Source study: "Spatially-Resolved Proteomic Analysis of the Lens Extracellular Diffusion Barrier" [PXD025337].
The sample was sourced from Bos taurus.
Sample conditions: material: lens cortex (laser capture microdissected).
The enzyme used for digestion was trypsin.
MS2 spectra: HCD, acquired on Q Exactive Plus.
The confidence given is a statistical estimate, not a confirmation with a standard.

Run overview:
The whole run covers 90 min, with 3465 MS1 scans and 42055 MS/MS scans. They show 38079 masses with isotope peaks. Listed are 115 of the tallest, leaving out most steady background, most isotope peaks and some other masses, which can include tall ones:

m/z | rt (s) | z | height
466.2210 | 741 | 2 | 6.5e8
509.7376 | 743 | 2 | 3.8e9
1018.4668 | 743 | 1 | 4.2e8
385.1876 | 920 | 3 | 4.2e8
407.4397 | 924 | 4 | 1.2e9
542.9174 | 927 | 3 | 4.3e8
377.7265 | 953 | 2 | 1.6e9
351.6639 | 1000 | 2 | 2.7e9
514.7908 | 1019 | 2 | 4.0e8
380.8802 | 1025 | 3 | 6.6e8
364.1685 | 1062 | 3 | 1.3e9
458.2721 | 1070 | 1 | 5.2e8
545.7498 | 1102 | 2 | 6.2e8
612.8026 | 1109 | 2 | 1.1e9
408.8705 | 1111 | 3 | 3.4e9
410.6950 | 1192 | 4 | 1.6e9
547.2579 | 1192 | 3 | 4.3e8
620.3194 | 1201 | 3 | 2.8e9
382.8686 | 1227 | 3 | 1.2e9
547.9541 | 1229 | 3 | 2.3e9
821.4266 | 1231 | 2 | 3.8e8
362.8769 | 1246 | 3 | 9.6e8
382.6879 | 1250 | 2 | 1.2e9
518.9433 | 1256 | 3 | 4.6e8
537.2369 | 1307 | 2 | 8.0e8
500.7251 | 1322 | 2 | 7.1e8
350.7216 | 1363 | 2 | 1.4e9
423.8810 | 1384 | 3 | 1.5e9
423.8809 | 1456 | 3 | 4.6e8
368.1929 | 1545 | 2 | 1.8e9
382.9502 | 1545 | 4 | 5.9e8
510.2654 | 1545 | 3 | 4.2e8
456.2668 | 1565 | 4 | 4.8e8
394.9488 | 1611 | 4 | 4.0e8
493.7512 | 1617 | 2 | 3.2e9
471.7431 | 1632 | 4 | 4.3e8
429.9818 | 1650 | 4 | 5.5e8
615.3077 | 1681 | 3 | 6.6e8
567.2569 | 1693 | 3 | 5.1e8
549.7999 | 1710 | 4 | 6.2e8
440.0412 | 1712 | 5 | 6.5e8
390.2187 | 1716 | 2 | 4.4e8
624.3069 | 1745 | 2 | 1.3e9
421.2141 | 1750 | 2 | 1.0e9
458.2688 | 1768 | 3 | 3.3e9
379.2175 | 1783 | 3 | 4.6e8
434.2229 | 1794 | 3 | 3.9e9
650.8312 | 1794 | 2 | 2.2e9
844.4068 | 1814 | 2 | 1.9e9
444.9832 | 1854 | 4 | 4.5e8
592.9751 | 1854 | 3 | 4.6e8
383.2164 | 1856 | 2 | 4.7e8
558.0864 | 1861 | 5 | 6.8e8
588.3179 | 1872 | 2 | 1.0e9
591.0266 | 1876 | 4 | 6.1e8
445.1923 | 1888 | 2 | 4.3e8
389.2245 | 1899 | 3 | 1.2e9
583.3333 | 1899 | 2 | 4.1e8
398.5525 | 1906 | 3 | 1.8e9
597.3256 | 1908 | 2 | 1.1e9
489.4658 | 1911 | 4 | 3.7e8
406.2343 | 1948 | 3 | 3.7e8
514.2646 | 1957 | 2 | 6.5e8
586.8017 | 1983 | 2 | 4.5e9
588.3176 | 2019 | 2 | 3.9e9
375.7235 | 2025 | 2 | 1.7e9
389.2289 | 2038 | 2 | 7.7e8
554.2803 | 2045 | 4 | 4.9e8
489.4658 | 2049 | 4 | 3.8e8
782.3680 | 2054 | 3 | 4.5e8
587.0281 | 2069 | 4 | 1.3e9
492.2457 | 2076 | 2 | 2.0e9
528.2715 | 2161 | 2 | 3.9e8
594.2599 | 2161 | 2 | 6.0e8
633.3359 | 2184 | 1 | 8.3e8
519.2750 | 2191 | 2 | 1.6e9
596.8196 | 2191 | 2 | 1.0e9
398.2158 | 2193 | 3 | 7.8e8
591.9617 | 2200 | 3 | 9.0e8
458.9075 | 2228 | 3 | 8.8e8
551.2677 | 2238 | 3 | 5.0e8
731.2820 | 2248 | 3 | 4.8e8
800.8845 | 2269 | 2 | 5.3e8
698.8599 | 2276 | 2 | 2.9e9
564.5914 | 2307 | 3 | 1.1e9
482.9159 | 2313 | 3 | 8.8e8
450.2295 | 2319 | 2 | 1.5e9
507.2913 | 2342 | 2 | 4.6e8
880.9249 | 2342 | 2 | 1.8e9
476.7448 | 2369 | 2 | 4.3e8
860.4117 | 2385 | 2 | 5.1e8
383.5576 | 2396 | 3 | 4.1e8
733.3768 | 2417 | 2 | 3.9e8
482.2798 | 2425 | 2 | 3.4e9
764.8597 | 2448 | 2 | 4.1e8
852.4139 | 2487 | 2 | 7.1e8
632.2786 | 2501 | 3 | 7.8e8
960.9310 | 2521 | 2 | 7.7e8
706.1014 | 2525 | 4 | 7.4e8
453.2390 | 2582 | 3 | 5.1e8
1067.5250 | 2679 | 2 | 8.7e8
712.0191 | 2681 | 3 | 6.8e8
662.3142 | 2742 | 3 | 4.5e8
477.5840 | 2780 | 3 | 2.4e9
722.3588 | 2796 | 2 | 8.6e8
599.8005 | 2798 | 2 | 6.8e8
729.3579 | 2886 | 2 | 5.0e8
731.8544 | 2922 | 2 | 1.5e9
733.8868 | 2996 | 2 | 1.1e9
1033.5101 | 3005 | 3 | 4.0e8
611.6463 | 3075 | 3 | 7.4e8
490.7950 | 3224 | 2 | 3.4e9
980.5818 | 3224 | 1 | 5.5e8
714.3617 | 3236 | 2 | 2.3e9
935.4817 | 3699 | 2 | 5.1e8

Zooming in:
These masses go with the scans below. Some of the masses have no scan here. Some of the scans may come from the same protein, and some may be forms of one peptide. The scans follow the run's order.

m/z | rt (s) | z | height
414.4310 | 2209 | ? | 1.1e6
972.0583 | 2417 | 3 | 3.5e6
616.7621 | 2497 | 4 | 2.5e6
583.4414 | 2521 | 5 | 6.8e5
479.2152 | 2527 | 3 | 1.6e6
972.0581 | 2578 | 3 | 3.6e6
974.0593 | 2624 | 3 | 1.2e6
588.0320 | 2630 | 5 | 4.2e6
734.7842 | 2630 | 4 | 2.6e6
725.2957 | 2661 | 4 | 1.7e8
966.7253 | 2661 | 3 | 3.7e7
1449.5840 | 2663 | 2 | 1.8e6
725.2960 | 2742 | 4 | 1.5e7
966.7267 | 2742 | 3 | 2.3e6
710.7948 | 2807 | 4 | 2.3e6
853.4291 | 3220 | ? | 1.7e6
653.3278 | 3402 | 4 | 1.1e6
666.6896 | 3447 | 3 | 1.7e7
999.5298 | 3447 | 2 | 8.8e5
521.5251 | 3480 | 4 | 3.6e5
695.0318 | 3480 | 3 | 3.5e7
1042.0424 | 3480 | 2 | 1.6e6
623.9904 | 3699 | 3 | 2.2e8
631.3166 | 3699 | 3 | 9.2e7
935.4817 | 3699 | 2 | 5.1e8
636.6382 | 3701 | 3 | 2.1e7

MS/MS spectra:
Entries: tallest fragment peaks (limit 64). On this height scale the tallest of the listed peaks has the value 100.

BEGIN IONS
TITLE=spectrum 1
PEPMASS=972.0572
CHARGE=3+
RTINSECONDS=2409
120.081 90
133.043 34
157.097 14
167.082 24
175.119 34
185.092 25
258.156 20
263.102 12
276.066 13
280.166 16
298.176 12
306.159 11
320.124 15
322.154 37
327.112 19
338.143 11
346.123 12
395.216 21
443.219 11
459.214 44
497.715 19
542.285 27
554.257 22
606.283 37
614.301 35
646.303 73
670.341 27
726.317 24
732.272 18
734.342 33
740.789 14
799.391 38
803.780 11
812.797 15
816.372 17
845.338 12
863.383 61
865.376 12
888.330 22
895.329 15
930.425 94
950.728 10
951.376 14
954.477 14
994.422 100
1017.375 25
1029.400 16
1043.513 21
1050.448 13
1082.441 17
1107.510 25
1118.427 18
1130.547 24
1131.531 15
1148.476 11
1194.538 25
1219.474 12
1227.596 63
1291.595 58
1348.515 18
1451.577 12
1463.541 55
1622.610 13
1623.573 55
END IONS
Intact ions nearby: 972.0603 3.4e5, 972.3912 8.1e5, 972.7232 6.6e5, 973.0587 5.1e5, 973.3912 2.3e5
Best hit: GDFN[Deamidated]GQMHETTEDC[Carbamidomethyl]PSIMEQFHM[Oxidation]R 0.70; or GDFN[Deamidated]GQMHETTEDC[Carbamidomethyl]PSIMEQFH[Oxidation]MR 0.15; or GDFNGQ[Deamidated]MHETTEDC[Carbamidomethyl]PSIMEQFHM[Oxidation]R 0.05
Fragment matches, taking the likeliest candidate:
ion	m/z
y7	994.422
y7-CH4SO	930.425
Imm-F	120.081
y10^2+	646.303
y10-CH4SO	1227.596
y6	863.383
y10	1291.595
b14	1623.573
b13	1463.541
y3	459.214
y6-CH4SO	799.391
y2	322.154
y4	606.283
y10-CH4SO^2+	614.301
Imm-C(cam)	133.043
y1	175.119
y5	734.342
y5-CH4SO	670.341
y4-CH4SO	542.285
b9	1017.375
PS internal	185.092
y9	1194.538
y8	1107.510
PS-H2O internal	167.082
y9-CH4SO	1130.547
y11^2+	726.317
b8	888.330
y8^2+	554.257
y3-CH4SO	395.216
y8-CH4SO	1043.513
y2-CH4SO	258.156
y7^2+	497.715
b12	1348.515
b10	1118.427
b13^2+	732.272
y17^2+	1082.441
PSI-H2O internal	280.166
b3	320.124
b16-H2O^2+	895.329
PS-CO internal	157.097
DC[Carbamidomethyl] internal	276.066
y17-CH4SO^2+	1050.448
TED internal	346.123
b11	1219.474
PSI internal	298.176
DF internal	263.102
b14-NH3^2+	803.780
parent-CH4SO^3+	950.728

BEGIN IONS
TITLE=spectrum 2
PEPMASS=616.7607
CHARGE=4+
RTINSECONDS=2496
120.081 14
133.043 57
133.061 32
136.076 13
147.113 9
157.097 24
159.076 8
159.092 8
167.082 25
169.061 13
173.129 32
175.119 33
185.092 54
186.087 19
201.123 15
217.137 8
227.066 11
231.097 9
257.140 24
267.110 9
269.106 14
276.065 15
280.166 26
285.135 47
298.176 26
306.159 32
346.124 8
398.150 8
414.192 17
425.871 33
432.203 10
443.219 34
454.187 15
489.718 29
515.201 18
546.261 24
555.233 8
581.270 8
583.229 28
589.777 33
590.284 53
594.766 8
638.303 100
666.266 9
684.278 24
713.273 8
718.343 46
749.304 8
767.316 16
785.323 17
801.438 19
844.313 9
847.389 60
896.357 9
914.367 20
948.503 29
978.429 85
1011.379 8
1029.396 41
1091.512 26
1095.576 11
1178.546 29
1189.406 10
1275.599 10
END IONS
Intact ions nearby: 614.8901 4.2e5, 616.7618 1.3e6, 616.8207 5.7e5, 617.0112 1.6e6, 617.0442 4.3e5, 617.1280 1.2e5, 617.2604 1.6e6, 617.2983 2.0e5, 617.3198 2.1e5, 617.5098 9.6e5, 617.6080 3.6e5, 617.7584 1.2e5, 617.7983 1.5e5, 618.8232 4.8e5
Best hit: GQMHETTEDC[Carbamidomethyl]PSIMEQFHMR 0.99
Fragment matches:
ion	m/z
y10^2+	638.303
y7	978.429
y6	847.389
Imm-C(cam)	133.043
PS internal	185.092
y4	590.284
FH internal	285.135
y5	718.343
b9	1029.396
y3	443.219
y9^2+	589.777
y1	175.119
y10^3+	425.871
y2	306.159
SI-CO internal	173.129
y9	1178.546
y7^2+	489.718
b5	583.229
PSI-H2O internal	280.166
y8	1091.512
PSI internal	298.176
PS-H2O internal	167.082
y8^2+	546.261
b6	684.278
PS-CO internal	157.097
FH-CO internal	257.140
b8	914.367
b2	186.087
b9^2+	515.201
b7	785.323
b7-H2O	767.316
SI internal	201.123
b4	454.187
DC[Carbamidomethyl] internal	276.065
Imm-F	120.081
MH internal	269.106
b2-NH3	169.061
y10	1275.599
b8-H2O	896.357
ET internal	231.097
b6-H2O	666.266
HE internal	267.110
b9-H2O	1011.379
a5	555.233
MHE internal	398.150
TED internal	346.124

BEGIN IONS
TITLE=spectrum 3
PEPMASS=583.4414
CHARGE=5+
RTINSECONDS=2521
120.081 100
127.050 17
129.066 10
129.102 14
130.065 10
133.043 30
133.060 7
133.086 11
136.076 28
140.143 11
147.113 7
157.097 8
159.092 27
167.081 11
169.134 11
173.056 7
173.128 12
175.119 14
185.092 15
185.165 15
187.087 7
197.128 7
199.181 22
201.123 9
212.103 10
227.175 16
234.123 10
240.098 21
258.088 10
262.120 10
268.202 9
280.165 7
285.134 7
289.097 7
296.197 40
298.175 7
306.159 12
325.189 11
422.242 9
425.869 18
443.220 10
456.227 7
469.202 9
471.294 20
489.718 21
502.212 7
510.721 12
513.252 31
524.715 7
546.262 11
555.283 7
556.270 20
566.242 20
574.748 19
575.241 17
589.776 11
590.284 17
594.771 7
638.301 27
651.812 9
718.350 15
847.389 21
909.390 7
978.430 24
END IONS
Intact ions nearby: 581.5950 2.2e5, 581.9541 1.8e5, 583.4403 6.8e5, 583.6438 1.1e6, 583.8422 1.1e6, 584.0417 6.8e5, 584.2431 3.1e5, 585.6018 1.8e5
Relative to scan 2, the neutral mass is about 449.16 Da heavier. Shared peaks include that scan's y5, y6, y7, y7^2+, y8^2+, y9^2+, y10^2+ and y10^3+.
Best hit: GDFNGQM[Oxidation]HETTEDC[Carbamidomethyl]PSIMEQFHMR 0.90
Fragment matches:
ion	m/z
Imm-F	120.081
Imm-C(cam)	133.043
y10^2+	638.301
y7	978.430
y6	847.389
y7^2+	489.718
y10^3+	425.869
y4	590.284
y5	718.350
y1	175.119
y2	306.159
y9^2+	589.776
y8^2+	546.262
y3	443.220
HETT internal	469.202
b2	173.056
PSI-H2O internal	280.165
PSI internal	298.175

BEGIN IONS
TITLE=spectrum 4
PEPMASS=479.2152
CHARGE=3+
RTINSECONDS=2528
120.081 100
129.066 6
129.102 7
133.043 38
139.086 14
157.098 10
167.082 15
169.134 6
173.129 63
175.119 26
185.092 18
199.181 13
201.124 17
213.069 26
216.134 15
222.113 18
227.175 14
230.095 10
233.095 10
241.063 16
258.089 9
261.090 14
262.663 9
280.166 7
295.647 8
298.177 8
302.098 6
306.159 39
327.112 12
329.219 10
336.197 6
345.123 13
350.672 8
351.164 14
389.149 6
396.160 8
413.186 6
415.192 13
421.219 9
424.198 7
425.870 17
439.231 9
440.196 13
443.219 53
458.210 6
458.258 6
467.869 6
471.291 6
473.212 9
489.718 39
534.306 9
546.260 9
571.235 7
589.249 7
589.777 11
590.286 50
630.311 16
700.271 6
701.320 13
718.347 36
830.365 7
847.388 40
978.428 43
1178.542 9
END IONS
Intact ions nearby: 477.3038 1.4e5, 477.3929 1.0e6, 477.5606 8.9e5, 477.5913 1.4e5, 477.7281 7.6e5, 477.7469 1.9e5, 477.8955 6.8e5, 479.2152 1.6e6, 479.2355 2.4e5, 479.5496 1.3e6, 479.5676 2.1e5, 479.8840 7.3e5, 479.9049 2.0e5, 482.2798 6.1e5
Relative to scan 2, the neutral mass is about 1028.39 Da lighter. Recurring here: scan 2's y5, y6, y7, y7^2+, y8^2+, y9, y9^2+ and y10^3+.
Best hit: C[Carbamidomethyl]PSIMEQFHMR 0.99
Fragment matches:
ion	m/z
Imm-F	120.081
SI-CO internal	173.129
y3	443.219
y4	590.286
y7	978.428
y6	847.388
y7^2+	489.718
y2	306.159
a1	133.043
y5	718.347
y1	175.119
y3^2+	222.113
PS internal	185.092
y10^3+	425.870
SI internal	201.124
PS-H2O internal	167.082
ME internal	261.090
y5-NH3^2+	351.164
b4-H2O	440.196
y5-NH3	701.320
y6-H2O^2+	415.192
b3	345.123
b3-H2O	327.112
y9^2+	589.777
a2	230.095
PS-CO internal	157.098
ME-CO internal	233.095
y8^2+	546.260
b2	258.089
y9	1178.542
parent-H2O^3+	473.212
PSI internal	298.177
y4^2+	295.647
PSI-H2O internal	280.166
y6-NH3	830.365
y6^2+	424.198
b5	589.249
b5-H2O	571.235
b4	458.210
MEQ internal	389.149

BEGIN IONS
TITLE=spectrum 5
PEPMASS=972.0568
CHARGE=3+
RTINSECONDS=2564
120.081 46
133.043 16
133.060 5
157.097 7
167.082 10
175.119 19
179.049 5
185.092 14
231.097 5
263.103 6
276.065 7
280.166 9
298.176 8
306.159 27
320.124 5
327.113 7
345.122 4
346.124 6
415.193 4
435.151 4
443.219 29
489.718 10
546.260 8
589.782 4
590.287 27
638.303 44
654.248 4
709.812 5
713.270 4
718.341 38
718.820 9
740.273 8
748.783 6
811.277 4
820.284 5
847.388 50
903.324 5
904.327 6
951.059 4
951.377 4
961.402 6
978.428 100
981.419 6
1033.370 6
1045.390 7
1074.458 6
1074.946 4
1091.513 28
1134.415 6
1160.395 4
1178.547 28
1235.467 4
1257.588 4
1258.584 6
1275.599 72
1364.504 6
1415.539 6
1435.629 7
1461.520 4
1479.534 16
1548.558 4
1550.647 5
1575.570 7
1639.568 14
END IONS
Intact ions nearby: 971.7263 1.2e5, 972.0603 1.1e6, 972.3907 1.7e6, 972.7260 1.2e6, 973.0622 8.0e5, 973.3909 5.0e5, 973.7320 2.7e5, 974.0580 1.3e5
Compared with scan 3, the neutral mass is about 0.98 Da heavier. Shared peaks include that scan's y4, y5, y6, y7, y7^2+, y8^2+, y9^2+ and y10^2+.
Best hit: GDFN[Deamidated]GQM[Oxidation]HETTEDC[Carbamidomethyl]PSIMEQFHMR 0.98
Fragment matches:
ion	m/z
y7	978.428
y10	1275.599
y6	847.388
Imm-F	120.081
y10^2+	638.303
y5	718.341
y3	443.219
y9	1178.547
y8	1091.513
y4	590.287
y2	306.159
y1	175.119
b13	1479.534
Imm-C(cam)	133.043
b14	1639.568
PS internal	185.092
PS-H2O internal	167.082
y7^2+	489.718
PSI-H2O internal	280.166
PSI internal	298.176
y8^2+	546.260
b13^2+	740.273
PS-CO internal	157.097
b14-CH4SO	1575.570
y11	1435.629
DC[Carbamidomethyl] internal	276.065
C[Carbamidomethyl]PS-H2O internal	327.113
b10	1134.415
TED internal	346.124
b13-CH4SO	1415.539
b12	1364.504
y7-NH3	961.402
b8	904.327
b9	1033.370
DF internal	263.103
y10-H2O 13C	1258.584
y17^2+	1074.458
y12	1550.647
b16-H2O^2+	903.324
b3	320.124
b14^2+	820.284
y11-NH3^2+	709.812
ET internal	231.097
b11	1235.467
C[Carbamidomethyl]PS internal	345.122
b13-H2O	1461.520
b14-H2O^2+	811.277
y10-H2O	1257.588
y9^2+	589.782
b4	435.151
y6-H2O^2+	415.193

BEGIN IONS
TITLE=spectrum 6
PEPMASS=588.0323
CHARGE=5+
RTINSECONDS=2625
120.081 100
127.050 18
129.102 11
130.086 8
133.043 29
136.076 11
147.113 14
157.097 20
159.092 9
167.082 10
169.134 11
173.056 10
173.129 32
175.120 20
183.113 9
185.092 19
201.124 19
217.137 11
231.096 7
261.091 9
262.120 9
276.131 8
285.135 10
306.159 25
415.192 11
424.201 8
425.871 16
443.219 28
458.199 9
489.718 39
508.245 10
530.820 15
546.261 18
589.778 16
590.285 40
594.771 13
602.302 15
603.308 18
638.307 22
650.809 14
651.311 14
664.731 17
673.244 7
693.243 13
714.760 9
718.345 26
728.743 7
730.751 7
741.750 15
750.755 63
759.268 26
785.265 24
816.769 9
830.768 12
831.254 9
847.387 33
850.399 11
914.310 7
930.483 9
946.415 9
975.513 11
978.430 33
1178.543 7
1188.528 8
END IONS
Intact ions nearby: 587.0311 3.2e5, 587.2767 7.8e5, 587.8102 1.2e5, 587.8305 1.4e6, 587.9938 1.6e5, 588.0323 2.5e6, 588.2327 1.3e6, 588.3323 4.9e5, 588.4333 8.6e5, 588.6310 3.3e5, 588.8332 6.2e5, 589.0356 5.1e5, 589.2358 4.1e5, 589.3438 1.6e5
Best hit: DFNGQM[Oxidation]HETT[Phospho]EDC[Carbamidomethyl]PSIMEQFHMR 0.45; or DFNGQM[Oxidation]HET[Phospho]TEDC[Carbamidomethyl]PSIMEQFHMR 0.40; or anything else 0.15
Fragment matches, taking the likeliest candidate:
ion	m/z
Imm-F	120.081
y4	590.285
y7^2+	489.718
y7	978.430
y6	847.387
SI-CO internal	173.129
Imm-C(cam)	133.043
y3	443.219
y5	718.345
y2	306.159
y10^2+	638.307
PS-CO internal	157.097
y1	175.120
SI internal	201.124
PS internal	185.092
y8^2+	546.261
y9^2+	589.778
y10^3+	425.871
y6-H2O^2+	415.192
FH internal	285.135
PS-H2O internal	167.082
ME internal	261.091
FN internal	262.120
SI-H2O internal	183.113
y6^2+	424.201
b15-H2O^2+	914.310
ET internal	231.096
y9	1178.543

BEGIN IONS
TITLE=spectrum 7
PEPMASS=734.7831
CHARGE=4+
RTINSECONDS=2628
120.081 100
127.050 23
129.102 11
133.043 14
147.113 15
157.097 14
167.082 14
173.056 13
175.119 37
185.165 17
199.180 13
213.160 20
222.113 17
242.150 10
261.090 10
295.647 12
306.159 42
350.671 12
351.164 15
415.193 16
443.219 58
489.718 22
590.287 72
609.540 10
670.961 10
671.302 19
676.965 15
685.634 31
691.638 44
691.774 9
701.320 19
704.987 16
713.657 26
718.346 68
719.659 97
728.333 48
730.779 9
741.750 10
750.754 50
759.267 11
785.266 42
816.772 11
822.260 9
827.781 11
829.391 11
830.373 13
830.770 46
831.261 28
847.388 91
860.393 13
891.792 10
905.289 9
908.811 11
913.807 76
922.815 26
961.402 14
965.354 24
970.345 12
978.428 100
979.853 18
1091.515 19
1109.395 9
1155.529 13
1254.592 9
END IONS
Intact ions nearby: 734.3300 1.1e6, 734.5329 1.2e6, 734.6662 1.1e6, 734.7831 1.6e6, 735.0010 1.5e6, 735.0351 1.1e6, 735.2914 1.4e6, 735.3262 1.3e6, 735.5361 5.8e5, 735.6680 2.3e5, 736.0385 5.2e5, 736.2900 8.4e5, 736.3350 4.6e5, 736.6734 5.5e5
Best hit: DFNGQM[Oxidation]HETT[Phospho]EDC[Carbamidomethyl]PSIMEQFHMR 0.45; or DFNGQM[Oxidation]HET[Phospho]TEDC[Carbamidomethyl]PSIMEQFHMR 0.35; or DFNGQM[Oxidation]HETTEDC[Carbamidomethyl]PS[Phospho]IMEQFHMR 0.05; or anything else 0.15
Fragment matches, taking the likeliest candidate:
ion	m/z
y7	978.428
Imm-F	120.081
y6	847.388
y4	590.287
y5	718.346
y3	443.219
y2	306.159
y1	175.119
b13^2+	831.261
y7^2+	489.718
y5-NH3	701.320
y8	1091.515
b16^2+	979.853
y3^2+	222.113
y6-H2O^2+	415.193
y5-NH3^2+	351.164
Imm-C(cam)	133.043
y7-NH3	961.402
y4^2+	295.647
ME internal	261.090
b13-H2O^2+	822.260

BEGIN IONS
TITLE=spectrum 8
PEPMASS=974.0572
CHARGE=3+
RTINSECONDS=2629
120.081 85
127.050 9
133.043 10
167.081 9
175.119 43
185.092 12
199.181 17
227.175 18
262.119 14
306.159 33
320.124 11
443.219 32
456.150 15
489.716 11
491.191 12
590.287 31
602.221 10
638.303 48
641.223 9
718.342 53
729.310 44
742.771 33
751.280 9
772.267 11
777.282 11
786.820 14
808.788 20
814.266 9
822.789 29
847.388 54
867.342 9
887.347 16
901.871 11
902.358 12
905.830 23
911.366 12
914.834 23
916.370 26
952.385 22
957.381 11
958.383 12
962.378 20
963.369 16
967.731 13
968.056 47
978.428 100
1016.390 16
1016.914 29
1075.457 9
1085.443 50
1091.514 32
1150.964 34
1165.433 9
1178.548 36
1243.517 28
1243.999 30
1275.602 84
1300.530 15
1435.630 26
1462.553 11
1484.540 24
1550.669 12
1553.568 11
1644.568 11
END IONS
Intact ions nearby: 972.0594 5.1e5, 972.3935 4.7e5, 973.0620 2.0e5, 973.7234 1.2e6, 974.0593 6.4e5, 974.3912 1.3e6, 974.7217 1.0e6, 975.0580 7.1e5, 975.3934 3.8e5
Best hit: DFNGQMHET[Phospho]TEDC[Carbamidomethyl]PSIMEQFHMR 0.50; or DFNGQMHETT[Phospho]EDC[Carbamidomethyl]PSIMEQFHMR 0.40
Fragment matches, taking the likeliest candidate:
ion	m/z
y7	978.428
Imm-F	120.081
y10	1275.602
y6	847.388
y5	718.342
y10^2+	638.303
y1	175.119
y9	1178.548
y2	306.159
y3	443.219
y8	1091.514
y4	590.287
y19^2+	1243.999
y11	1435.630
FN internal	262.119
PS internal	185.092
y12	1550.669
y7^2+	489.716
Imm-C(cam)	133.043
PS-H2O internal	167.081
b13-H2O^2+	814.266

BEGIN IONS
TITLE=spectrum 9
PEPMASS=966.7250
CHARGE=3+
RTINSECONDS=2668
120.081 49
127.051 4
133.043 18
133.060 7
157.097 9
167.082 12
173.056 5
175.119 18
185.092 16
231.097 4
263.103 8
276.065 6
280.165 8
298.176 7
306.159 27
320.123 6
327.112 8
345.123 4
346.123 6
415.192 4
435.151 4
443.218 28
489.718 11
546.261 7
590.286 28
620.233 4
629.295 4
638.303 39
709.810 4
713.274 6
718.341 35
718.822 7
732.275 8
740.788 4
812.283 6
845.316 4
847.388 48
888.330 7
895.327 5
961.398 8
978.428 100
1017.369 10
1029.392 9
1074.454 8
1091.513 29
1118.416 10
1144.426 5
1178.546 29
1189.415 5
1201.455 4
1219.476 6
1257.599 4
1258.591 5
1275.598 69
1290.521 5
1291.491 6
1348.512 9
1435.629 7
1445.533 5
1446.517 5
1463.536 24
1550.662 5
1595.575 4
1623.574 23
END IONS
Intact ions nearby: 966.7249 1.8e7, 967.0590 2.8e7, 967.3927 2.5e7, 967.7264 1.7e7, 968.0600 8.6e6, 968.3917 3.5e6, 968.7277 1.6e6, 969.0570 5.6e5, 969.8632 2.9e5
Relative to scan 5, this peptide measures about 16.00 Da lighter. The peaks in common include that scan's y8, y8^2+, y9, y10, y10^2+, y11, y12 and y17^2+. Moved by the same mass: scan 5's b8 to 888.330, b9 to 1017.369, b10 to 1118.416, b11 to 1219.476, b12 to 1348.512.
Best hit: GDFN[Deamidated]GQMHETTEDC[Carbamidomethyl]PSIMEQFHMR 0.98
Fragment matches:
ion	m/z
y7	978.428
y10	1275.598
Imm-F	120.081
y6	847.388
y10^2+	638.303
y5	718.341
y9	1178.546
y8	1091.513
y4	590.286
y3	443.218
y2	306.159
b13	1463.536
b14	1623.574
Imm-C(cam)	133.043
y1	175.119
PS internal	185.092
PS-H2O internal	167.082
y7^2+	489.718
b9	1017.369
b10	1118.416
b12	1348.512
PS-CO internal	157.097
y7-NH3	961.398
C[Carbamidomethyl]PS-H2O internal	327.112
y17^2+	1074.454
b13^2+	732.275
DF internal	263.103
PSI-H2O internal	280.165
y11	1435.629
b8	888.330
PSI internal	298.176
y8^2+	546.261
DC[Carbamidomethyl] internal	276.065
b14^2+	812.283
TED internal	346.123
b11	1219.476
b3	320.123
b16-H2O^2+	895.327
y12	1550.662
b2	173.056
b13-NH3	1446.517
b13-H2O	1445.533
C[Carbamidomethyl]PS internal	345.123
y6-H2O^2+	415.192
y11-NH3^2+	709.810
ET internal	231.097
b4	435.151
b6	620.233
a14	1595.575
b11-H2O	1201.455
y10-H2O^2+	629.295
y10-H2O	1257.599

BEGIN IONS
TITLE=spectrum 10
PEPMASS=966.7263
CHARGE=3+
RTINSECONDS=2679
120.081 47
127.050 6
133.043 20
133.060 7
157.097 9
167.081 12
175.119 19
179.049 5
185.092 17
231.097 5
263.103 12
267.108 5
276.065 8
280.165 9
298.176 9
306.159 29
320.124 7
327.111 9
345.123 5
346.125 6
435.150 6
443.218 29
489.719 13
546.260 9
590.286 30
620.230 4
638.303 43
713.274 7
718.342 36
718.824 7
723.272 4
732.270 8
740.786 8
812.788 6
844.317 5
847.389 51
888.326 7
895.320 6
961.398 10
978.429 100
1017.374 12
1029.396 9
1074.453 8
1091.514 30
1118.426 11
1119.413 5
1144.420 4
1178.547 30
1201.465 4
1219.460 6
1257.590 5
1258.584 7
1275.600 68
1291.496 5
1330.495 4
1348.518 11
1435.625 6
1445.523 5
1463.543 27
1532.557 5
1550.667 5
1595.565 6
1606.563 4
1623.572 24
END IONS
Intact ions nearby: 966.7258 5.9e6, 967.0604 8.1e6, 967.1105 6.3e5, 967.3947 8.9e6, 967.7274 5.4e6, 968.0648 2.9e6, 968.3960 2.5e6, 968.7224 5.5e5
The same precursor as scan 9 and at about the same time. The peaks in common include scan 9's y8, y8^2+, y9, y10, y10^2+, y11, y12 and y17^2+.
Best hit: GDFN[Deamidated]GQMHETTEDC[Carbamidomethyl]PSIMEQFHMR 0.98
Fragment matches:
ion	m/z
y7	978.429
y10	1275.600
y6	847.389
Imm-F	120.081
y10^2+	638.303
y5	718.342
y8	1091.514
y9	1178.547
y4	590.286
y2	306.159
y3	443.218
b13	1463.543
b14	1623.572
Imm-C(cam)	133.043
y1	175.119
PS internal	185.092
y7^2+	489.719
b9	1017.374
PS-H2O internal	167.081
DF internal	263.103
b10	1118.426
b12	1348.518
y7-NH3	961.398
PSI internal	298.176
PS-CO internal	157.097
PSI-H2O internal	280.165
y8^2+	546.260
C[Carbamidomethyl]PS-H2O internal	327.111
y17^2+	1074.453
b13^2+	732.270
DC[Carbamidomethyl] internal	276.065
b3	320.124
b8	888.326
y10-H2O 13C	1258.584
b16-H2O^2+	895.320
y11	1435.625
a14	1595.565
b11	1219.460
b4	435.150
TED internal	346.125
y12	1550.667
b13-H2O	1445.523
y10-H2O	1257.590
C[Carbamidomethyl]PS internal	345.123
ET internal	231.097
HE internal	267.108
b12-H2O	1330.495
b6	620.230
b13-H2O^2+	723.272
b11-H2O	1201.465

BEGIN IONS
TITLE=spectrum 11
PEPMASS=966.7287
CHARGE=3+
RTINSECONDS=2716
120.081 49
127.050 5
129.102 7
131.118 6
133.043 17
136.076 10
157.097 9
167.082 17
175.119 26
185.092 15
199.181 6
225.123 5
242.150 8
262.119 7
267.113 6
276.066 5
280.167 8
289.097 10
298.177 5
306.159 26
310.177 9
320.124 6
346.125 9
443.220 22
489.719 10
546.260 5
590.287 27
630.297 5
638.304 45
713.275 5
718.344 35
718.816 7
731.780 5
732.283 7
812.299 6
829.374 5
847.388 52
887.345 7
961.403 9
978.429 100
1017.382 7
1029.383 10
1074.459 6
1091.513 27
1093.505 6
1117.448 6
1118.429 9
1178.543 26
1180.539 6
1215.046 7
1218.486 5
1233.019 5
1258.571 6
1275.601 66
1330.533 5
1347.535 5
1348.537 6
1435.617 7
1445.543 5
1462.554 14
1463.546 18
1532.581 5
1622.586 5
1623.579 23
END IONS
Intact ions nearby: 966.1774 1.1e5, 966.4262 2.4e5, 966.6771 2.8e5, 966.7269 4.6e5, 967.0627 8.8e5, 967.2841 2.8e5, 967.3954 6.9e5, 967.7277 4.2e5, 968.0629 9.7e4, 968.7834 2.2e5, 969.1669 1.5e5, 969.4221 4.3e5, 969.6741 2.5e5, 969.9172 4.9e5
Best hit: GDFNGQMHETTEDC[Carbamidomethyl]PSIMEQFHMR at M+1 0.85; or anything else 0.15
Fragment matches:
ion	m/z
y7	978.429
y10	1275.601
y6	847.388
Imm-F	120.081
y10^2+	638.304
y5	718.344
y4	590.287
y8	1091.513
y1	175.119
y2	306.159
y9	1178.543
b14 13C	1623.579
y3	443.220
b13 13C	1463.546
Imm-C(cam)	133.043
PS-H2O internal	167.082
PS internal	185.092
b13	1462.554
y7^2+	489.719
PS-CO internal	157.097
y7-NH3	961.403
TED internal	346.125
PSI-H2O internal	280.167
b7-H2O	732.283
b8	887.345
y11	1435.617
b18-NH3^2+	1017.382
FN internal	262.119
b10	1117.448
b3	320.124
y10-NH3	1258.571
b12 13C	1348.537
y17^2+	1074.459
PSI internal	298.177
y8^2+	546.260
b13-NH3	1445.543
b14	1622.586
y6-H2O	829.374
b13^2+	731.780
b11	1218.486
b12	1347.535
DC[Carbamidomethyl] internal	276.066

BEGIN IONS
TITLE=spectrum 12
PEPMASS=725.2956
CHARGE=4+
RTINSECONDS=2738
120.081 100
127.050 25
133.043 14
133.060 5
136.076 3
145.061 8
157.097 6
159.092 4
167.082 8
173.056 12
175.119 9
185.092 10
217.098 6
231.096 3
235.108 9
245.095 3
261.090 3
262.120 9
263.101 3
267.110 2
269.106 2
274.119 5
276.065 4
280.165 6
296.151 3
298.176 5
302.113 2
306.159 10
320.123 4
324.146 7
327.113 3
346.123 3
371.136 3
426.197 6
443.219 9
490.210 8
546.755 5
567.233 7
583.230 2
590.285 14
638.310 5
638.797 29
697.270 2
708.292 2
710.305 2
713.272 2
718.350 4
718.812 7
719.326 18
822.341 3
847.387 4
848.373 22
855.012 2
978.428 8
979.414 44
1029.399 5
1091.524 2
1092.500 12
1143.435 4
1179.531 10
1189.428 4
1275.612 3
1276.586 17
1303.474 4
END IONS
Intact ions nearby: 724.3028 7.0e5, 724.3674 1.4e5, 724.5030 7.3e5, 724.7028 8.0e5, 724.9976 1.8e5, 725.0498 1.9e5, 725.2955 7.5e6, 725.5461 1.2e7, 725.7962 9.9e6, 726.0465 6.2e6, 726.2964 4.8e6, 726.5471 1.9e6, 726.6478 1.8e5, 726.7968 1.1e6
The same neutral mass as scan 9, at another charge. A modification may sit on another residue here, which would move the fragments between the two sites. The peaks in common include that scan's b2, b3, y1, y2, y3 and y4.
Best hit: GDFNGQMHETTEDC[Carbamidomethyl]PSIMEQ[Deamidated]FHMR 0.98
Fragment matches:
ion	m/z
Imm-F	120.081
y7	979.414
y10^2+	638.797
y6	848.373
y5	719.326
y10	1276.586
y4	590.285
Imm-C(cam)	133.043
y8	1092.500
b2	173.056
y2	306.159
PS internal	185.092
y9	1179.531
DF-CO internal	235.108
y3	443.219
y1	175.119
FN internal	262.120
a2	145.061
PS-H2O internal	167.082
y7^2+	490.210
y11^2+	718.812
PS-CO internal	157.097
PSI-H2O internal	280.165
y10^3+	426.197
PSI internal	298.176
y8^2+	546.755
DC[Carbamidomethyl] internal	276.065
b3	320.123
y20^3+	822.341
TED internal	346.123
ME internal	261.090
DF internal	263.101
ET internal	231.096
b3-H2O	302.113
y11-NH3^2+	710.305
MH internal	269.106
HE internal	267.110

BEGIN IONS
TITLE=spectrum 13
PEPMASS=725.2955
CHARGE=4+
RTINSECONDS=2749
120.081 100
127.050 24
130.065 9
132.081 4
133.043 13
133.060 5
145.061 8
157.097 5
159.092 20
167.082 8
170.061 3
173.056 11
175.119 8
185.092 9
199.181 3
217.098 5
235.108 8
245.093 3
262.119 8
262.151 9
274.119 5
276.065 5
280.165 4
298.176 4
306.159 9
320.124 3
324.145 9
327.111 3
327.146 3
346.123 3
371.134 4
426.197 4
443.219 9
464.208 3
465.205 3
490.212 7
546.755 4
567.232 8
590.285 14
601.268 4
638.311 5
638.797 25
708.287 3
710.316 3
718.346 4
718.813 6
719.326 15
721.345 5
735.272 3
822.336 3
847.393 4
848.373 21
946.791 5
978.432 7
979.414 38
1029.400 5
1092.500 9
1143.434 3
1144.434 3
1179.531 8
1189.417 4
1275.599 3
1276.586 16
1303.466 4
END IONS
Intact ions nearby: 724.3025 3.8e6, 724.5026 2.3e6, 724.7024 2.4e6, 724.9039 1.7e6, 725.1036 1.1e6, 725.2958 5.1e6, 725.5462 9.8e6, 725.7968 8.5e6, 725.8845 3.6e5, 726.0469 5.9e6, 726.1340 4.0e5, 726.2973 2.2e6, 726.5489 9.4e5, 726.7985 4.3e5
Same neutral mass as scan 9, at another charge. A modification may sit on another residue here, which would move the fragments between the two sites. The peaks in common include scan 9's b2, b3, y1, y2, y3 and y4.
Best hit: GDFNGQMHETTEDC[Carbamidomethyl]PSIMEQ[Deamidated]FHMR 0.95
Fragment matches:
ion	m/z
Imm-F	120.081
y7	979.414
y10^2+	638.797
y6	848.373
y10	1276.586
y5	719.326
y4	590.285
Imm-C(cam)	133.043
b2	173.056
y8	1092.500
PS internal	185.092
y3	443.219
y2	306.159
PS-H2O internal	167.082
y9	1179.531
y1	175.119
FN internal	262.119
a2	145.061
y7^2+	490.212
y11^2+	718.813
PS-CO internal	157.097
DC[Carbamidomethyl] internal	276.065
y10^3+	426.197
PSI-H2O internal	280.165
PSI internal	298.176
y8^2+	546.755
y20^3+	822.336
b3	320.124
TED internal	346.123
y7^3+	327.146

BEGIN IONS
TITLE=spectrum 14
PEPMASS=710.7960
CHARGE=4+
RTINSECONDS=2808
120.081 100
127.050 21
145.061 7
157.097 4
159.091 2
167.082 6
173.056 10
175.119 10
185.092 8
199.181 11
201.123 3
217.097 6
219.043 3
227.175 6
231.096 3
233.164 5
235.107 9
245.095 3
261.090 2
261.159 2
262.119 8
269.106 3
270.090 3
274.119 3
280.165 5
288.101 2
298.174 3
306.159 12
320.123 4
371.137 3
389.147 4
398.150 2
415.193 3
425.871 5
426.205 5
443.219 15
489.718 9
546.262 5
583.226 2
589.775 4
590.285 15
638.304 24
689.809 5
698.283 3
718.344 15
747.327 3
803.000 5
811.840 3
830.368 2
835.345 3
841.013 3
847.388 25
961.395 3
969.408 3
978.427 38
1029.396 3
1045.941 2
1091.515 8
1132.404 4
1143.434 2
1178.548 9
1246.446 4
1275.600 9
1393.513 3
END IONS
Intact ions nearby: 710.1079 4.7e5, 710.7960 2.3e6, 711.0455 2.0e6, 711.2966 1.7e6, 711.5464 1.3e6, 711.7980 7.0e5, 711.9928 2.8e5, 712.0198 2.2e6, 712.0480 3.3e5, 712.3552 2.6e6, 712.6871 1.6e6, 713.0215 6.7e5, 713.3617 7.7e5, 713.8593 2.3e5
Relative to scan 13, the neutral mass is about 58.00 Da lighter. Recurring here: that scan's b2, b3, y1, y2, y3 and y4. Moved by the same mass, divided by the ion's charge: scan 13's y11^2+ to 689.809, y20^3+ to 803.000.
Best hit: GDFNGQMHETTEDCPSIMEQFHMR 0.99
Fragment matches:
ion	m/z
Imm-F	120.081
y7	978.427
y6	847.388
y10^2+	638.304
y5	718.344
y4	590.285
y3	443.219
y2	306.159
y1	175.119
b2	173.056
y9	1178.548
y10	1275.600
y7^2+	489.718
PS internal	185.092
y8	1091.515
FN internal	262.119
a2	145.061
PS-H2O internal	167.082
y11^2+	689.809
y10^3+ 13C	426.205
y20^3+	803.000
y10^3+	425.871
PSI-H2O internal	280.165
y8^2+	546.262
PS-CO internal	157.097
y9^2+	589.775
b3	320.123
MEQ internal	389.147
MH internal	269.106
y6-H2O^2+	415.193
y21^3+	841.013
DC internal	219.043
y7-NH3	961.395
PSI internal	298.174
y13^2+	811.840
SI internal	201.123
y12^2+	747.327
MEQ-H2O internal	371.137
ET internal	231.096
CPS-H2O internal	270.090
MHE internal	398.150
y6-NH3	830.368
ME internal	261.090
y17^2+	1045.941
CPS internal	288.101

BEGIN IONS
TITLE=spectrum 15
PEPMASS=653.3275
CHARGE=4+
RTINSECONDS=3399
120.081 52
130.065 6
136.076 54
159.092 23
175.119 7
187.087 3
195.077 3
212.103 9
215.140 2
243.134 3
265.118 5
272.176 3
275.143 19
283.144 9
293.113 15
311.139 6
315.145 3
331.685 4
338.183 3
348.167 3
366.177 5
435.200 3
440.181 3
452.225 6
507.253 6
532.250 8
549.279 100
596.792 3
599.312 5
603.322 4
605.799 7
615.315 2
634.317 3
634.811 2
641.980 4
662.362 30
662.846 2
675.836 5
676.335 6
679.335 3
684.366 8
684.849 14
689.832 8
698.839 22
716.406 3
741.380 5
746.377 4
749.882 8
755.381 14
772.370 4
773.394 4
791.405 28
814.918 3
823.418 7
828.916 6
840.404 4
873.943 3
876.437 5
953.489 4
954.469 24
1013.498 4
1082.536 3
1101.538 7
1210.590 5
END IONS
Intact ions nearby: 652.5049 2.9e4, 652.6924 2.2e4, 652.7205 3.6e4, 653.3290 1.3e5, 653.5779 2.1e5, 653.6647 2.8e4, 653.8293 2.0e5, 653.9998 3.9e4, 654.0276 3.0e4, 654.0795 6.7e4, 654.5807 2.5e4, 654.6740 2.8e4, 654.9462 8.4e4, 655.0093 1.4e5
Best hit: EVHSC[Carbamidomethyl]KVLEGAWIFYELPNYR 0.99
Fragment matches:
ion	m/z
y4	549.279
Imm-Y	136.076
Imm-F	120.081
y5	662.362
y6	791.405
y7	954.469
Imm-W	159.092
b12^2+	698.839
y4^2+	275.143
YE internal	293.113
b13^2+	755.381
PN internal	212.103
FY-CO internal	283.144
y4-NH3	532.250
b12-H2O^2+	689.832
b11^2+	605.799
y1	175.119
y8	1101.538
y3	452.225
b14^2+	828.916
FY internal	311.139
b11	1210.590
YE-CO internal	265.118
b3	366.177
y5^2+	331.685
b7	840.404
b8	953.489
b13-H2O^2+	746.377
y6-H2O	773.394
GAW internal	315.145
b4-H2O	435.200
b11-H2O^2+	596.792
b9	1082.536
b3-H2O	348.167
y2	338.183
FYE internal	440.181
LE internal	243.134
LE-CO internal	215.140

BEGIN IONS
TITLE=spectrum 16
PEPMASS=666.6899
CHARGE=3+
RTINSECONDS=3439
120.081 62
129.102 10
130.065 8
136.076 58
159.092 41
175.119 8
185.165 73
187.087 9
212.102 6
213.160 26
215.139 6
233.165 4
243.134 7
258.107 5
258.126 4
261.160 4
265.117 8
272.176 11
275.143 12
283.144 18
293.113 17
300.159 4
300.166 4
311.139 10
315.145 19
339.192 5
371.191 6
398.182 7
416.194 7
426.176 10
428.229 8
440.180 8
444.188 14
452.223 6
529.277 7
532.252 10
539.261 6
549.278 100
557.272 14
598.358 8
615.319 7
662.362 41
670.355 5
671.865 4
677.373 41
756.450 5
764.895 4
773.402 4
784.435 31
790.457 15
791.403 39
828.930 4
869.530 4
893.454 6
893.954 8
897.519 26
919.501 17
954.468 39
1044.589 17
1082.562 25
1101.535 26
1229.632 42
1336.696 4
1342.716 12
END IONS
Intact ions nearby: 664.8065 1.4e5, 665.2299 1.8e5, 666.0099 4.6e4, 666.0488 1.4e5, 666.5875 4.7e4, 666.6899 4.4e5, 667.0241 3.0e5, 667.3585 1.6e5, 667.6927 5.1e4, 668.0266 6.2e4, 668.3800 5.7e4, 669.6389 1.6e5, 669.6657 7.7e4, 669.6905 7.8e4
Against scan 15, the neutral mass is about 612.23 Da lighter. The peaks in common include scan 15's y1, y3, y4, y4^2+, y5, y6, y7 and y8. Moved by the same mass: that scan's b11 to 598.358 (b6 here).
Best hit: KVLEGAWIFYELPNYR 0.99
Fragment matches:
ion	m/z
y4	549.278
VL-CO internal	185.165
Imm-F	120.081
Imm-Y	136.076
Imm-W	159.092
y5	662.362
y7	954.468
y6	791.403
b7	784.435
VL internal	213.160
b8	897.519
y8	1101.535
GAW internal	315.145
FY-CO internal	283.144
YE internal	293.113
b9	1044.589
EGAW internal	444.188
y4^2+	275.143
y4-NH3	532.252
FY internal	311.139
GAWI internal	428.229
b6	598.358
FYE internal	440.180
y1	175.119
YE-CO internal	265.117
LE internal	243.134
PN internal	212.102
LE-CO internal	215.139
y3	452.223
LEGA internal	371.191
EGA internal	258.107
a8	869.530
b11	1336.696
IF internal	261.160
IF-CO internal	233.165
AW internal	258.126

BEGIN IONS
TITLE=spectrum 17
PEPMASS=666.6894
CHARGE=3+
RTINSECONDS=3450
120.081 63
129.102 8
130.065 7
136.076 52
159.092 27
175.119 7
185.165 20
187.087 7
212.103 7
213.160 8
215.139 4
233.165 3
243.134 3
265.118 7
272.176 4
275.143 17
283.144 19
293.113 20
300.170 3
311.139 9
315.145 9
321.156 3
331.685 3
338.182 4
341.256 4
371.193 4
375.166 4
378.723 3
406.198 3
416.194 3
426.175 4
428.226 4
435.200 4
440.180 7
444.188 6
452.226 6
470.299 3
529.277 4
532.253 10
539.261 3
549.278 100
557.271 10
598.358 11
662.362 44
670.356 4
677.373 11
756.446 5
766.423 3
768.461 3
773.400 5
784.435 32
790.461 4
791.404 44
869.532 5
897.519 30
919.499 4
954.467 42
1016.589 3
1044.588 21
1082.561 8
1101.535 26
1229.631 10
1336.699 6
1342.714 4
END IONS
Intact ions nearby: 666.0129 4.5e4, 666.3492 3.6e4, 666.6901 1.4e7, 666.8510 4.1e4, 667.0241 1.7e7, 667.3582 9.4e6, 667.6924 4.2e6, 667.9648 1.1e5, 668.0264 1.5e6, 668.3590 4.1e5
Same precursor as scan 16 and at about the same time. Shared peaks include that scan's y1, y3, y4, y4^2+, y5, y6, y7 and y8.
Best hit: KVLEGAWIFYELPNYR 0.99
Fragment matches:
ion	m/z
y4	549.278
Imm-F	120.081
Imm-Y	136.076
y5	662.362
y6	791.404
y7	954.467
b7	784.435
b8	897.519
Imm-W	159.092
y8	1101.535
b9	1044.588
VL-CO internal	185.165
YE internal	293.113
FY-CO internal	283.144
y4^2+	275.143
b6	598.358
y4-NH3	532.253
FY internal	311.139
GAW internal	315.145
VL internal	213.160
YE-CO internal	265.118
FYE internal	440.180
y1	175.119
PN internal	212.103
b11	1336.699
EGAW internal	444.188
y3	452.226
y6-H2O	773.400
a7	756.446
LE-CO internal	215.139
WI-CO internal	272.176
LEGA internal	371.193
GAWI internal	428.226
y2	338.182
b3	341.256
PNY internal	375.166
y3-NH3	435.200
a9	1016.589
y5^2+	331.685
LE internal	243.134
b7-H2O	766.423
WI internal	300.170
YEL internal	406.198
b4	470.299
y2-NH3	321.156

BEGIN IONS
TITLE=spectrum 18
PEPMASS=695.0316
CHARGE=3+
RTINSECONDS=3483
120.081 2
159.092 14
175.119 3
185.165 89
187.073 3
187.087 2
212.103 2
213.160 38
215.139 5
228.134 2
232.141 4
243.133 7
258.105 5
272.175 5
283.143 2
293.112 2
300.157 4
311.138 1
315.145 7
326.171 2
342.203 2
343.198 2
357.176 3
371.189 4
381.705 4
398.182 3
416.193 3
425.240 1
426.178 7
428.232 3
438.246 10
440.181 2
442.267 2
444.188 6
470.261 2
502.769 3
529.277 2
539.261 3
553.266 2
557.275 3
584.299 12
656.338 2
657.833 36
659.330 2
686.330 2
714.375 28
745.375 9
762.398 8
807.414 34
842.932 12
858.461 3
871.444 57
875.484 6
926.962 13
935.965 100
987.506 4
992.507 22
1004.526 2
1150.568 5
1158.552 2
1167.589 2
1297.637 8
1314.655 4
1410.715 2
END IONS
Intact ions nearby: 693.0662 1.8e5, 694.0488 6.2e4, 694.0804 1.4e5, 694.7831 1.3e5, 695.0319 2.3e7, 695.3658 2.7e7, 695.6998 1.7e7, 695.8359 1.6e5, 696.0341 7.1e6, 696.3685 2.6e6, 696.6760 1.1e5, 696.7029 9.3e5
Best hit: VLEGAWIFYELPNYRGR 0.99
Fragment matches:
ion	m/z
y15^2+	935.965
a2	185.165
y14^2+	871.444
b2	213.160
y10^2+	657.833
y12^2+	807.414
y11^2+	714.375
y16^2+	992.507
Imm-W	159.092
y15-H2O^2+	926.962
y9^2+	584.299
y13^2+	842.932
y7^2+	438.246
y6-NH3	745.375
y6	762.398
y10-NH3	1297.637
GAW internal	315.145
LE internal	243.133
y7	875.484
EGAW internal	444.188
LE-CO internal	215.139
y9-NH3	1150.568
y10	1314.655
y6^2+	381.705
y2	232.141
LEG internal	300.157
y8-NH3	987.506
y1	175.119
y7-NH3	858.461
GAWI internal	428.232
y8^2+	502.769
EG internal	187.073
b3	342.203
y9	1167.589
y8	1004.526
FYE internal	440.181
FY-CO internal	283.143
y11-NH3	1410.715
YE internal	293.112
PN internal	212.103
b6	656.338
a5	442.267
Imm-F	120.081
b5	470.261
IFYE internal	553.266
FY internal	311.138

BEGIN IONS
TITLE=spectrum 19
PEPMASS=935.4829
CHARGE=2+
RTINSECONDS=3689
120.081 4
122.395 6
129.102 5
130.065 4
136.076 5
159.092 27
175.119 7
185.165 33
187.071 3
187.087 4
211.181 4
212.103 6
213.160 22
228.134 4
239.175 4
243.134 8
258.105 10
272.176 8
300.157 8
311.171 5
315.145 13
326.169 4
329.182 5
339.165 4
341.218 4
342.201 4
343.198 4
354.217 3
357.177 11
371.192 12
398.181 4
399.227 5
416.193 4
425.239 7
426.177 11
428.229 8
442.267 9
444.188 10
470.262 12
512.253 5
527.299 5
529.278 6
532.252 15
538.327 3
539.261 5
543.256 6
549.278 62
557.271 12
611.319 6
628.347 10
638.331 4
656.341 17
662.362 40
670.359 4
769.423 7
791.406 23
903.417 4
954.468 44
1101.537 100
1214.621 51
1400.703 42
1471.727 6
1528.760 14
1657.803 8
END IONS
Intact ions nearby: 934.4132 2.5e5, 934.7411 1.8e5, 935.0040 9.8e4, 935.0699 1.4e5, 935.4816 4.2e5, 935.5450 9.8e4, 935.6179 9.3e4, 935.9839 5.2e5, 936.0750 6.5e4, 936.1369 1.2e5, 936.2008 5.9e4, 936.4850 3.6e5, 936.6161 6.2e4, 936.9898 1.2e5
Against scan 17, this peptide measures about 128.10 Da lighter. Shared peaks include that scan's y1, y4, y5, y6, y7 and y8. Shifted by that mass: that scan's b3 to 213.160 (b2 here), b4 to 342.201 (b3 here), b6 to 470.262 (b5 here), b7 to 656.341 (b6 here), b8 to 769.423 (b7 here).
Best hit: VLEGAWIFYELPNYR 0.99
Fragment matches:
ion	m/z
y8	1101.537
y4	549.278
y9	1214.621
y7	954.468
y10	1400.703
y5	662.362
a2	185.165
Imm-W	159.092
y6	791.406
b2	213.160
b6	656.341
y4-NH3	532.252
y12	1528.760
GAW internal	315.145
LEGA internal	371.192
b5	470.262
EGAW internal	444.188
a6	628.347
a5	442.267
y13	1657.803
LEG internal	300.157
LE internal	243.134
GAWI internal	428.229
y1	175.119
b7	769.423
y11	1471.727
PN internal	212.103
Imm-Y	136.076
b4	399.227
b3	342.201
b6-H2O	638.331
Imm-F	120.081
EG internal	187.071

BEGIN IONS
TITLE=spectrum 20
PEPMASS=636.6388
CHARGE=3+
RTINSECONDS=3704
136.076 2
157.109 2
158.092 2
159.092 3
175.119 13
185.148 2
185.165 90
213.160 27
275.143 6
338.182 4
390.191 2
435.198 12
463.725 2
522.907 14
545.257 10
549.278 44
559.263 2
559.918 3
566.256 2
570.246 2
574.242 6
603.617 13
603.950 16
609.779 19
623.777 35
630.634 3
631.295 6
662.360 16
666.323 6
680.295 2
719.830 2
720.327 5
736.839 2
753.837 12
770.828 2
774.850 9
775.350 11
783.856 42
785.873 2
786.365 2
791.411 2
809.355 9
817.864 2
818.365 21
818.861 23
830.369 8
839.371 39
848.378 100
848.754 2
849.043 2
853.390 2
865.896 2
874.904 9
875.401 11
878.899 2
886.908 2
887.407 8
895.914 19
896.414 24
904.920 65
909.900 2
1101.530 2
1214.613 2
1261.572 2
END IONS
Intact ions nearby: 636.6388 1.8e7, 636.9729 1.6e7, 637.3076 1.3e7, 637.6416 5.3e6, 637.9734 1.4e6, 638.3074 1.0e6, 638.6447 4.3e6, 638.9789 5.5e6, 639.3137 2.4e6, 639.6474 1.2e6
Best hit: not identified

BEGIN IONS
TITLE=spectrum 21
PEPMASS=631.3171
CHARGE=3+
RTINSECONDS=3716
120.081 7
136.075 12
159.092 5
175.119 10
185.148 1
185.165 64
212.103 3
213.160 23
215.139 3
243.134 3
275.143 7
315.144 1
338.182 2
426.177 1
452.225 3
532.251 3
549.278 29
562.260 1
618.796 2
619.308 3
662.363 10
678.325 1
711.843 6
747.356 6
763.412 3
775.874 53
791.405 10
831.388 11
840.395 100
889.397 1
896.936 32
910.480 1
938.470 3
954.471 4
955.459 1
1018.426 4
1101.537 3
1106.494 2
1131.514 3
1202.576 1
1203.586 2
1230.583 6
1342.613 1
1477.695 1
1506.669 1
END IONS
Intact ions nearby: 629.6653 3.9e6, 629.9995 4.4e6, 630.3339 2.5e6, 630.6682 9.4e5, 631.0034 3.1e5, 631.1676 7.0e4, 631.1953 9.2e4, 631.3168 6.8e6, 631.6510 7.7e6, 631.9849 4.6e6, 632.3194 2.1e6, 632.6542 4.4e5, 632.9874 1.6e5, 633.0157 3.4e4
Best hit: no confident match

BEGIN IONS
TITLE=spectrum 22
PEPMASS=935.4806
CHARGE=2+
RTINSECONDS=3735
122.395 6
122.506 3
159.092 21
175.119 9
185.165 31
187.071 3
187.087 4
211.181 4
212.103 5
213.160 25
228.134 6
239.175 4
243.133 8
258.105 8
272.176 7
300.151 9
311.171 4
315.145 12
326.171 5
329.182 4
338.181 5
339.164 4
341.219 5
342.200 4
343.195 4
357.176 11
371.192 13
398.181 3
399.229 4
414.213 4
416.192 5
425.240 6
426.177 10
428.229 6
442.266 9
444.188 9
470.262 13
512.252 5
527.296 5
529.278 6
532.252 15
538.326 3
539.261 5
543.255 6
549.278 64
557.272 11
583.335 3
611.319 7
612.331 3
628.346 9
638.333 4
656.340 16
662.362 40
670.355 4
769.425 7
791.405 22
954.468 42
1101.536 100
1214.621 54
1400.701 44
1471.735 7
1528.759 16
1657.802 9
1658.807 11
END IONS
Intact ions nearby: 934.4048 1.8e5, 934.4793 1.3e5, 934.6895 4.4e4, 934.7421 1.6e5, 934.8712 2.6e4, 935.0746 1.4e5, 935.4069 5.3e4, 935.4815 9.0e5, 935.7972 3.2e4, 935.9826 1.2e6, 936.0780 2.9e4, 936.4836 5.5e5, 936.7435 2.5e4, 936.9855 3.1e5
Same precursor as scan 19. The peaks in common include that scan's y6, y7, y8, y9, y10, y11, y12 and y13.
Best hit: VLEGAWIFYELPNYR 0.99
Fragment matches:
ion	m/z
y8	1101.536
y4	549.278
y9	1214.621
y10	1400.701
y7	954.468
y5	662.362
a2	185.165
b2	213.160
y6	791.405
Imm-W	159.092
b6	656.340
y12	1528.759
y4-NH3	532.252
b5	470.262
LEGA internal	371.192
GAW internal	315.145
y13 13C	1658.807
a5	442.266
a6	628.346
y1	175.119
y13	1657.802
EGAW internal	444.188
LE internal	243.133
y11	1471.735
b7	769.425
GAWI internal	428.229
y2	338.181
PN internal	212.103
b6-H2O	638.333
b3	342.200
EG internal	187.071

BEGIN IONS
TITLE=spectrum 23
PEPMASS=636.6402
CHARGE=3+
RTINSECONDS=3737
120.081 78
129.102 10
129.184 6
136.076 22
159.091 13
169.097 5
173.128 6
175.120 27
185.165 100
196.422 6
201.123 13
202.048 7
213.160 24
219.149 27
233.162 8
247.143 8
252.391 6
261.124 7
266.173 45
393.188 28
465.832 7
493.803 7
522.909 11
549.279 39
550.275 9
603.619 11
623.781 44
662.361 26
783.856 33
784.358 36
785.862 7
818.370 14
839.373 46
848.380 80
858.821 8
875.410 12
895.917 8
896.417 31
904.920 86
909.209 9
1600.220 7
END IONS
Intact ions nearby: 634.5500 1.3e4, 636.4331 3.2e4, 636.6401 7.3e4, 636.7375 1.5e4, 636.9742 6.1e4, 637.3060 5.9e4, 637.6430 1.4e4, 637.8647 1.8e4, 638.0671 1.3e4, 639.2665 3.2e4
Best hit: VLEGAWIFYELPNYR and a calcium ion in place of two protons (+37.947 Da), position not fixed by the fragments 0.40; or anything else 0.60
Fragment matches:
ion	m/z
a2	185.165
y14^2+	904.920
y13^2+	848.380
Imm-F	120.081
y13-H2O^2+	839.373
y4	549.279
y12^2+ 13C	784.358
y12^2+	783.856
y1	175.120
y5	662.361
b2	213.160
Imm-Y	136.076
Imm-W	159.091
y12^3+	522.909
y14^3+	603.619
y14-H2O^2+	895.917

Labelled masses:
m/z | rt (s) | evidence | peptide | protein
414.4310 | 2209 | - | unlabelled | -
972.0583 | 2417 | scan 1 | GDFN[Deamidated]GQMHETTEDC[Carbamidomethyl]PSIMEQFHM[Oxidation]R (site uncertain) | CRYGS
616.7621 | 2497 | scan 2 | GQMHETTEDC[Carbamidomethyl]PSIMEQFHMR | CRYGS
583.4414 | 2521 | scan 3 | GDFNGQM[Oxidation]HETTEDC[Carbamidomethyl]PSIMEQFHMR | CRYGS
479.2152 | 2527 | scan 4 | C[Carbamidomethyl]PSIMEQFHMR | CRYGS
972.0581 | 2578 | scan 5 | GDFN[Deamidated]GQM[Oxidation]HETTEDC[Carbamidomethyl]PSIMEQFHMR | CRYGS
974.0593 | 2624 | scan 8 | DFNGQMHET[Phospho]TEDC[Carbamidomethyl]PSIMEQFHMR (site uncertain) | CRYGS
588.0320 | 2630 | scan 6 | DFNGQM[Oxidation]HETT[Phospho]EDC[Carbamidomethyl]PSIMEQFHMR (site uncertain) | CRYGS
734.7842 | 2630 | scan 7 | DFNGQM[Oxidation]HETT[Phospho]EDC[Carbamidomethyl]PSIMEQFHMR (site uncertain) | CRYGS
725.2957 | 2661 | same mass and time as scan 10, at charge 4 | GDFN[Deamidated]GQMHETTEDC[Carbamidomethyl]PSIMEQFHMR | CRYGS
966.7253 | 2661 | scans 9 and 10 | GDFN[Deamidated]GQMHETTEDC[Carbamidomethyl]PSIMEQFHMR | CRYGS
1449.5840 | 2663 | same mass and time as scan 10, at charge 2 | GDFN[Deamidated]GQMHETTEDC[Carbamidomethyl]PSIMEQFHMR | CRYGS
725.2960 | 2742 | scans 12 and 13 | GDFNGQMHETTEDC[Carbamidomethyl]PSIMEQ[Deamidated]FHMR | CRYGS
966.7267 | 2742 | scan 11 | GDFNGQMHETTEDC[Carbamidomethyl]PSIMEQFHMR at M+1 | CRYGS
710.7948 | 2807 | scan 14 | GDFNGQMHETTEDCPSIMEQFHMR | CRYGS
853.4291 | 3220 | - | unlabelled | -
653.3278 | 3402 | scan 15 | EVHSC[Carbamidomethyl]KVLEGAWIFYELPNYR | CRYGS
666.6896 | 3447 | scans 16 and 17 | KVLEGAWIFYELPNYR | CRYGS
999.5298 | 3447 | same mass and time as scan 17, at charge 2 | KVLEGAWIFYELPNYR | CRYGS
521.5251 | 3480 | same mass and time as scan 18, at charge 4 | VLEGAWIFYELPNYRGR | CRYGS
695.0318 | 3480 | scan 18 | VLEGAWIFYELPNYRGR | CRYGS
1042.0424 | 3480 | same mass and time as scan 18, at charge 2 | VLEGAWIFYELPNYRGR | CRYGS
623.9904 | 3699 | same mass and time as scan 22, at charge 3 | VLEGAWIFYELPNYR | CRYGS
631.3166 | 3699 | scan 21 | unlabelled | -
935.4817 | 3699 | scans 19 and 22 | VLEGAWIFYELPNYR | CRYGS
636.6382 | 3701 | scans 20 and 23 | VLEGAWIFYELPNYR plus a calcium ion in place of two protons (+37.947 Da), site not determined (only a guess) | CRYGS, if the peptide is right

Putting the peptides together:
- Scans 1, 2, 3, 4, 5, 6, 7, 8, 9, 10, 11, 12, 13, 14, 15, 16, 17, 18, 19 and 22: 8 peptides of Gamma-crystallin S (CRYGS, P06504). These scans cover residues 102-148 of its 178 residues. Scan 23 may belong here too.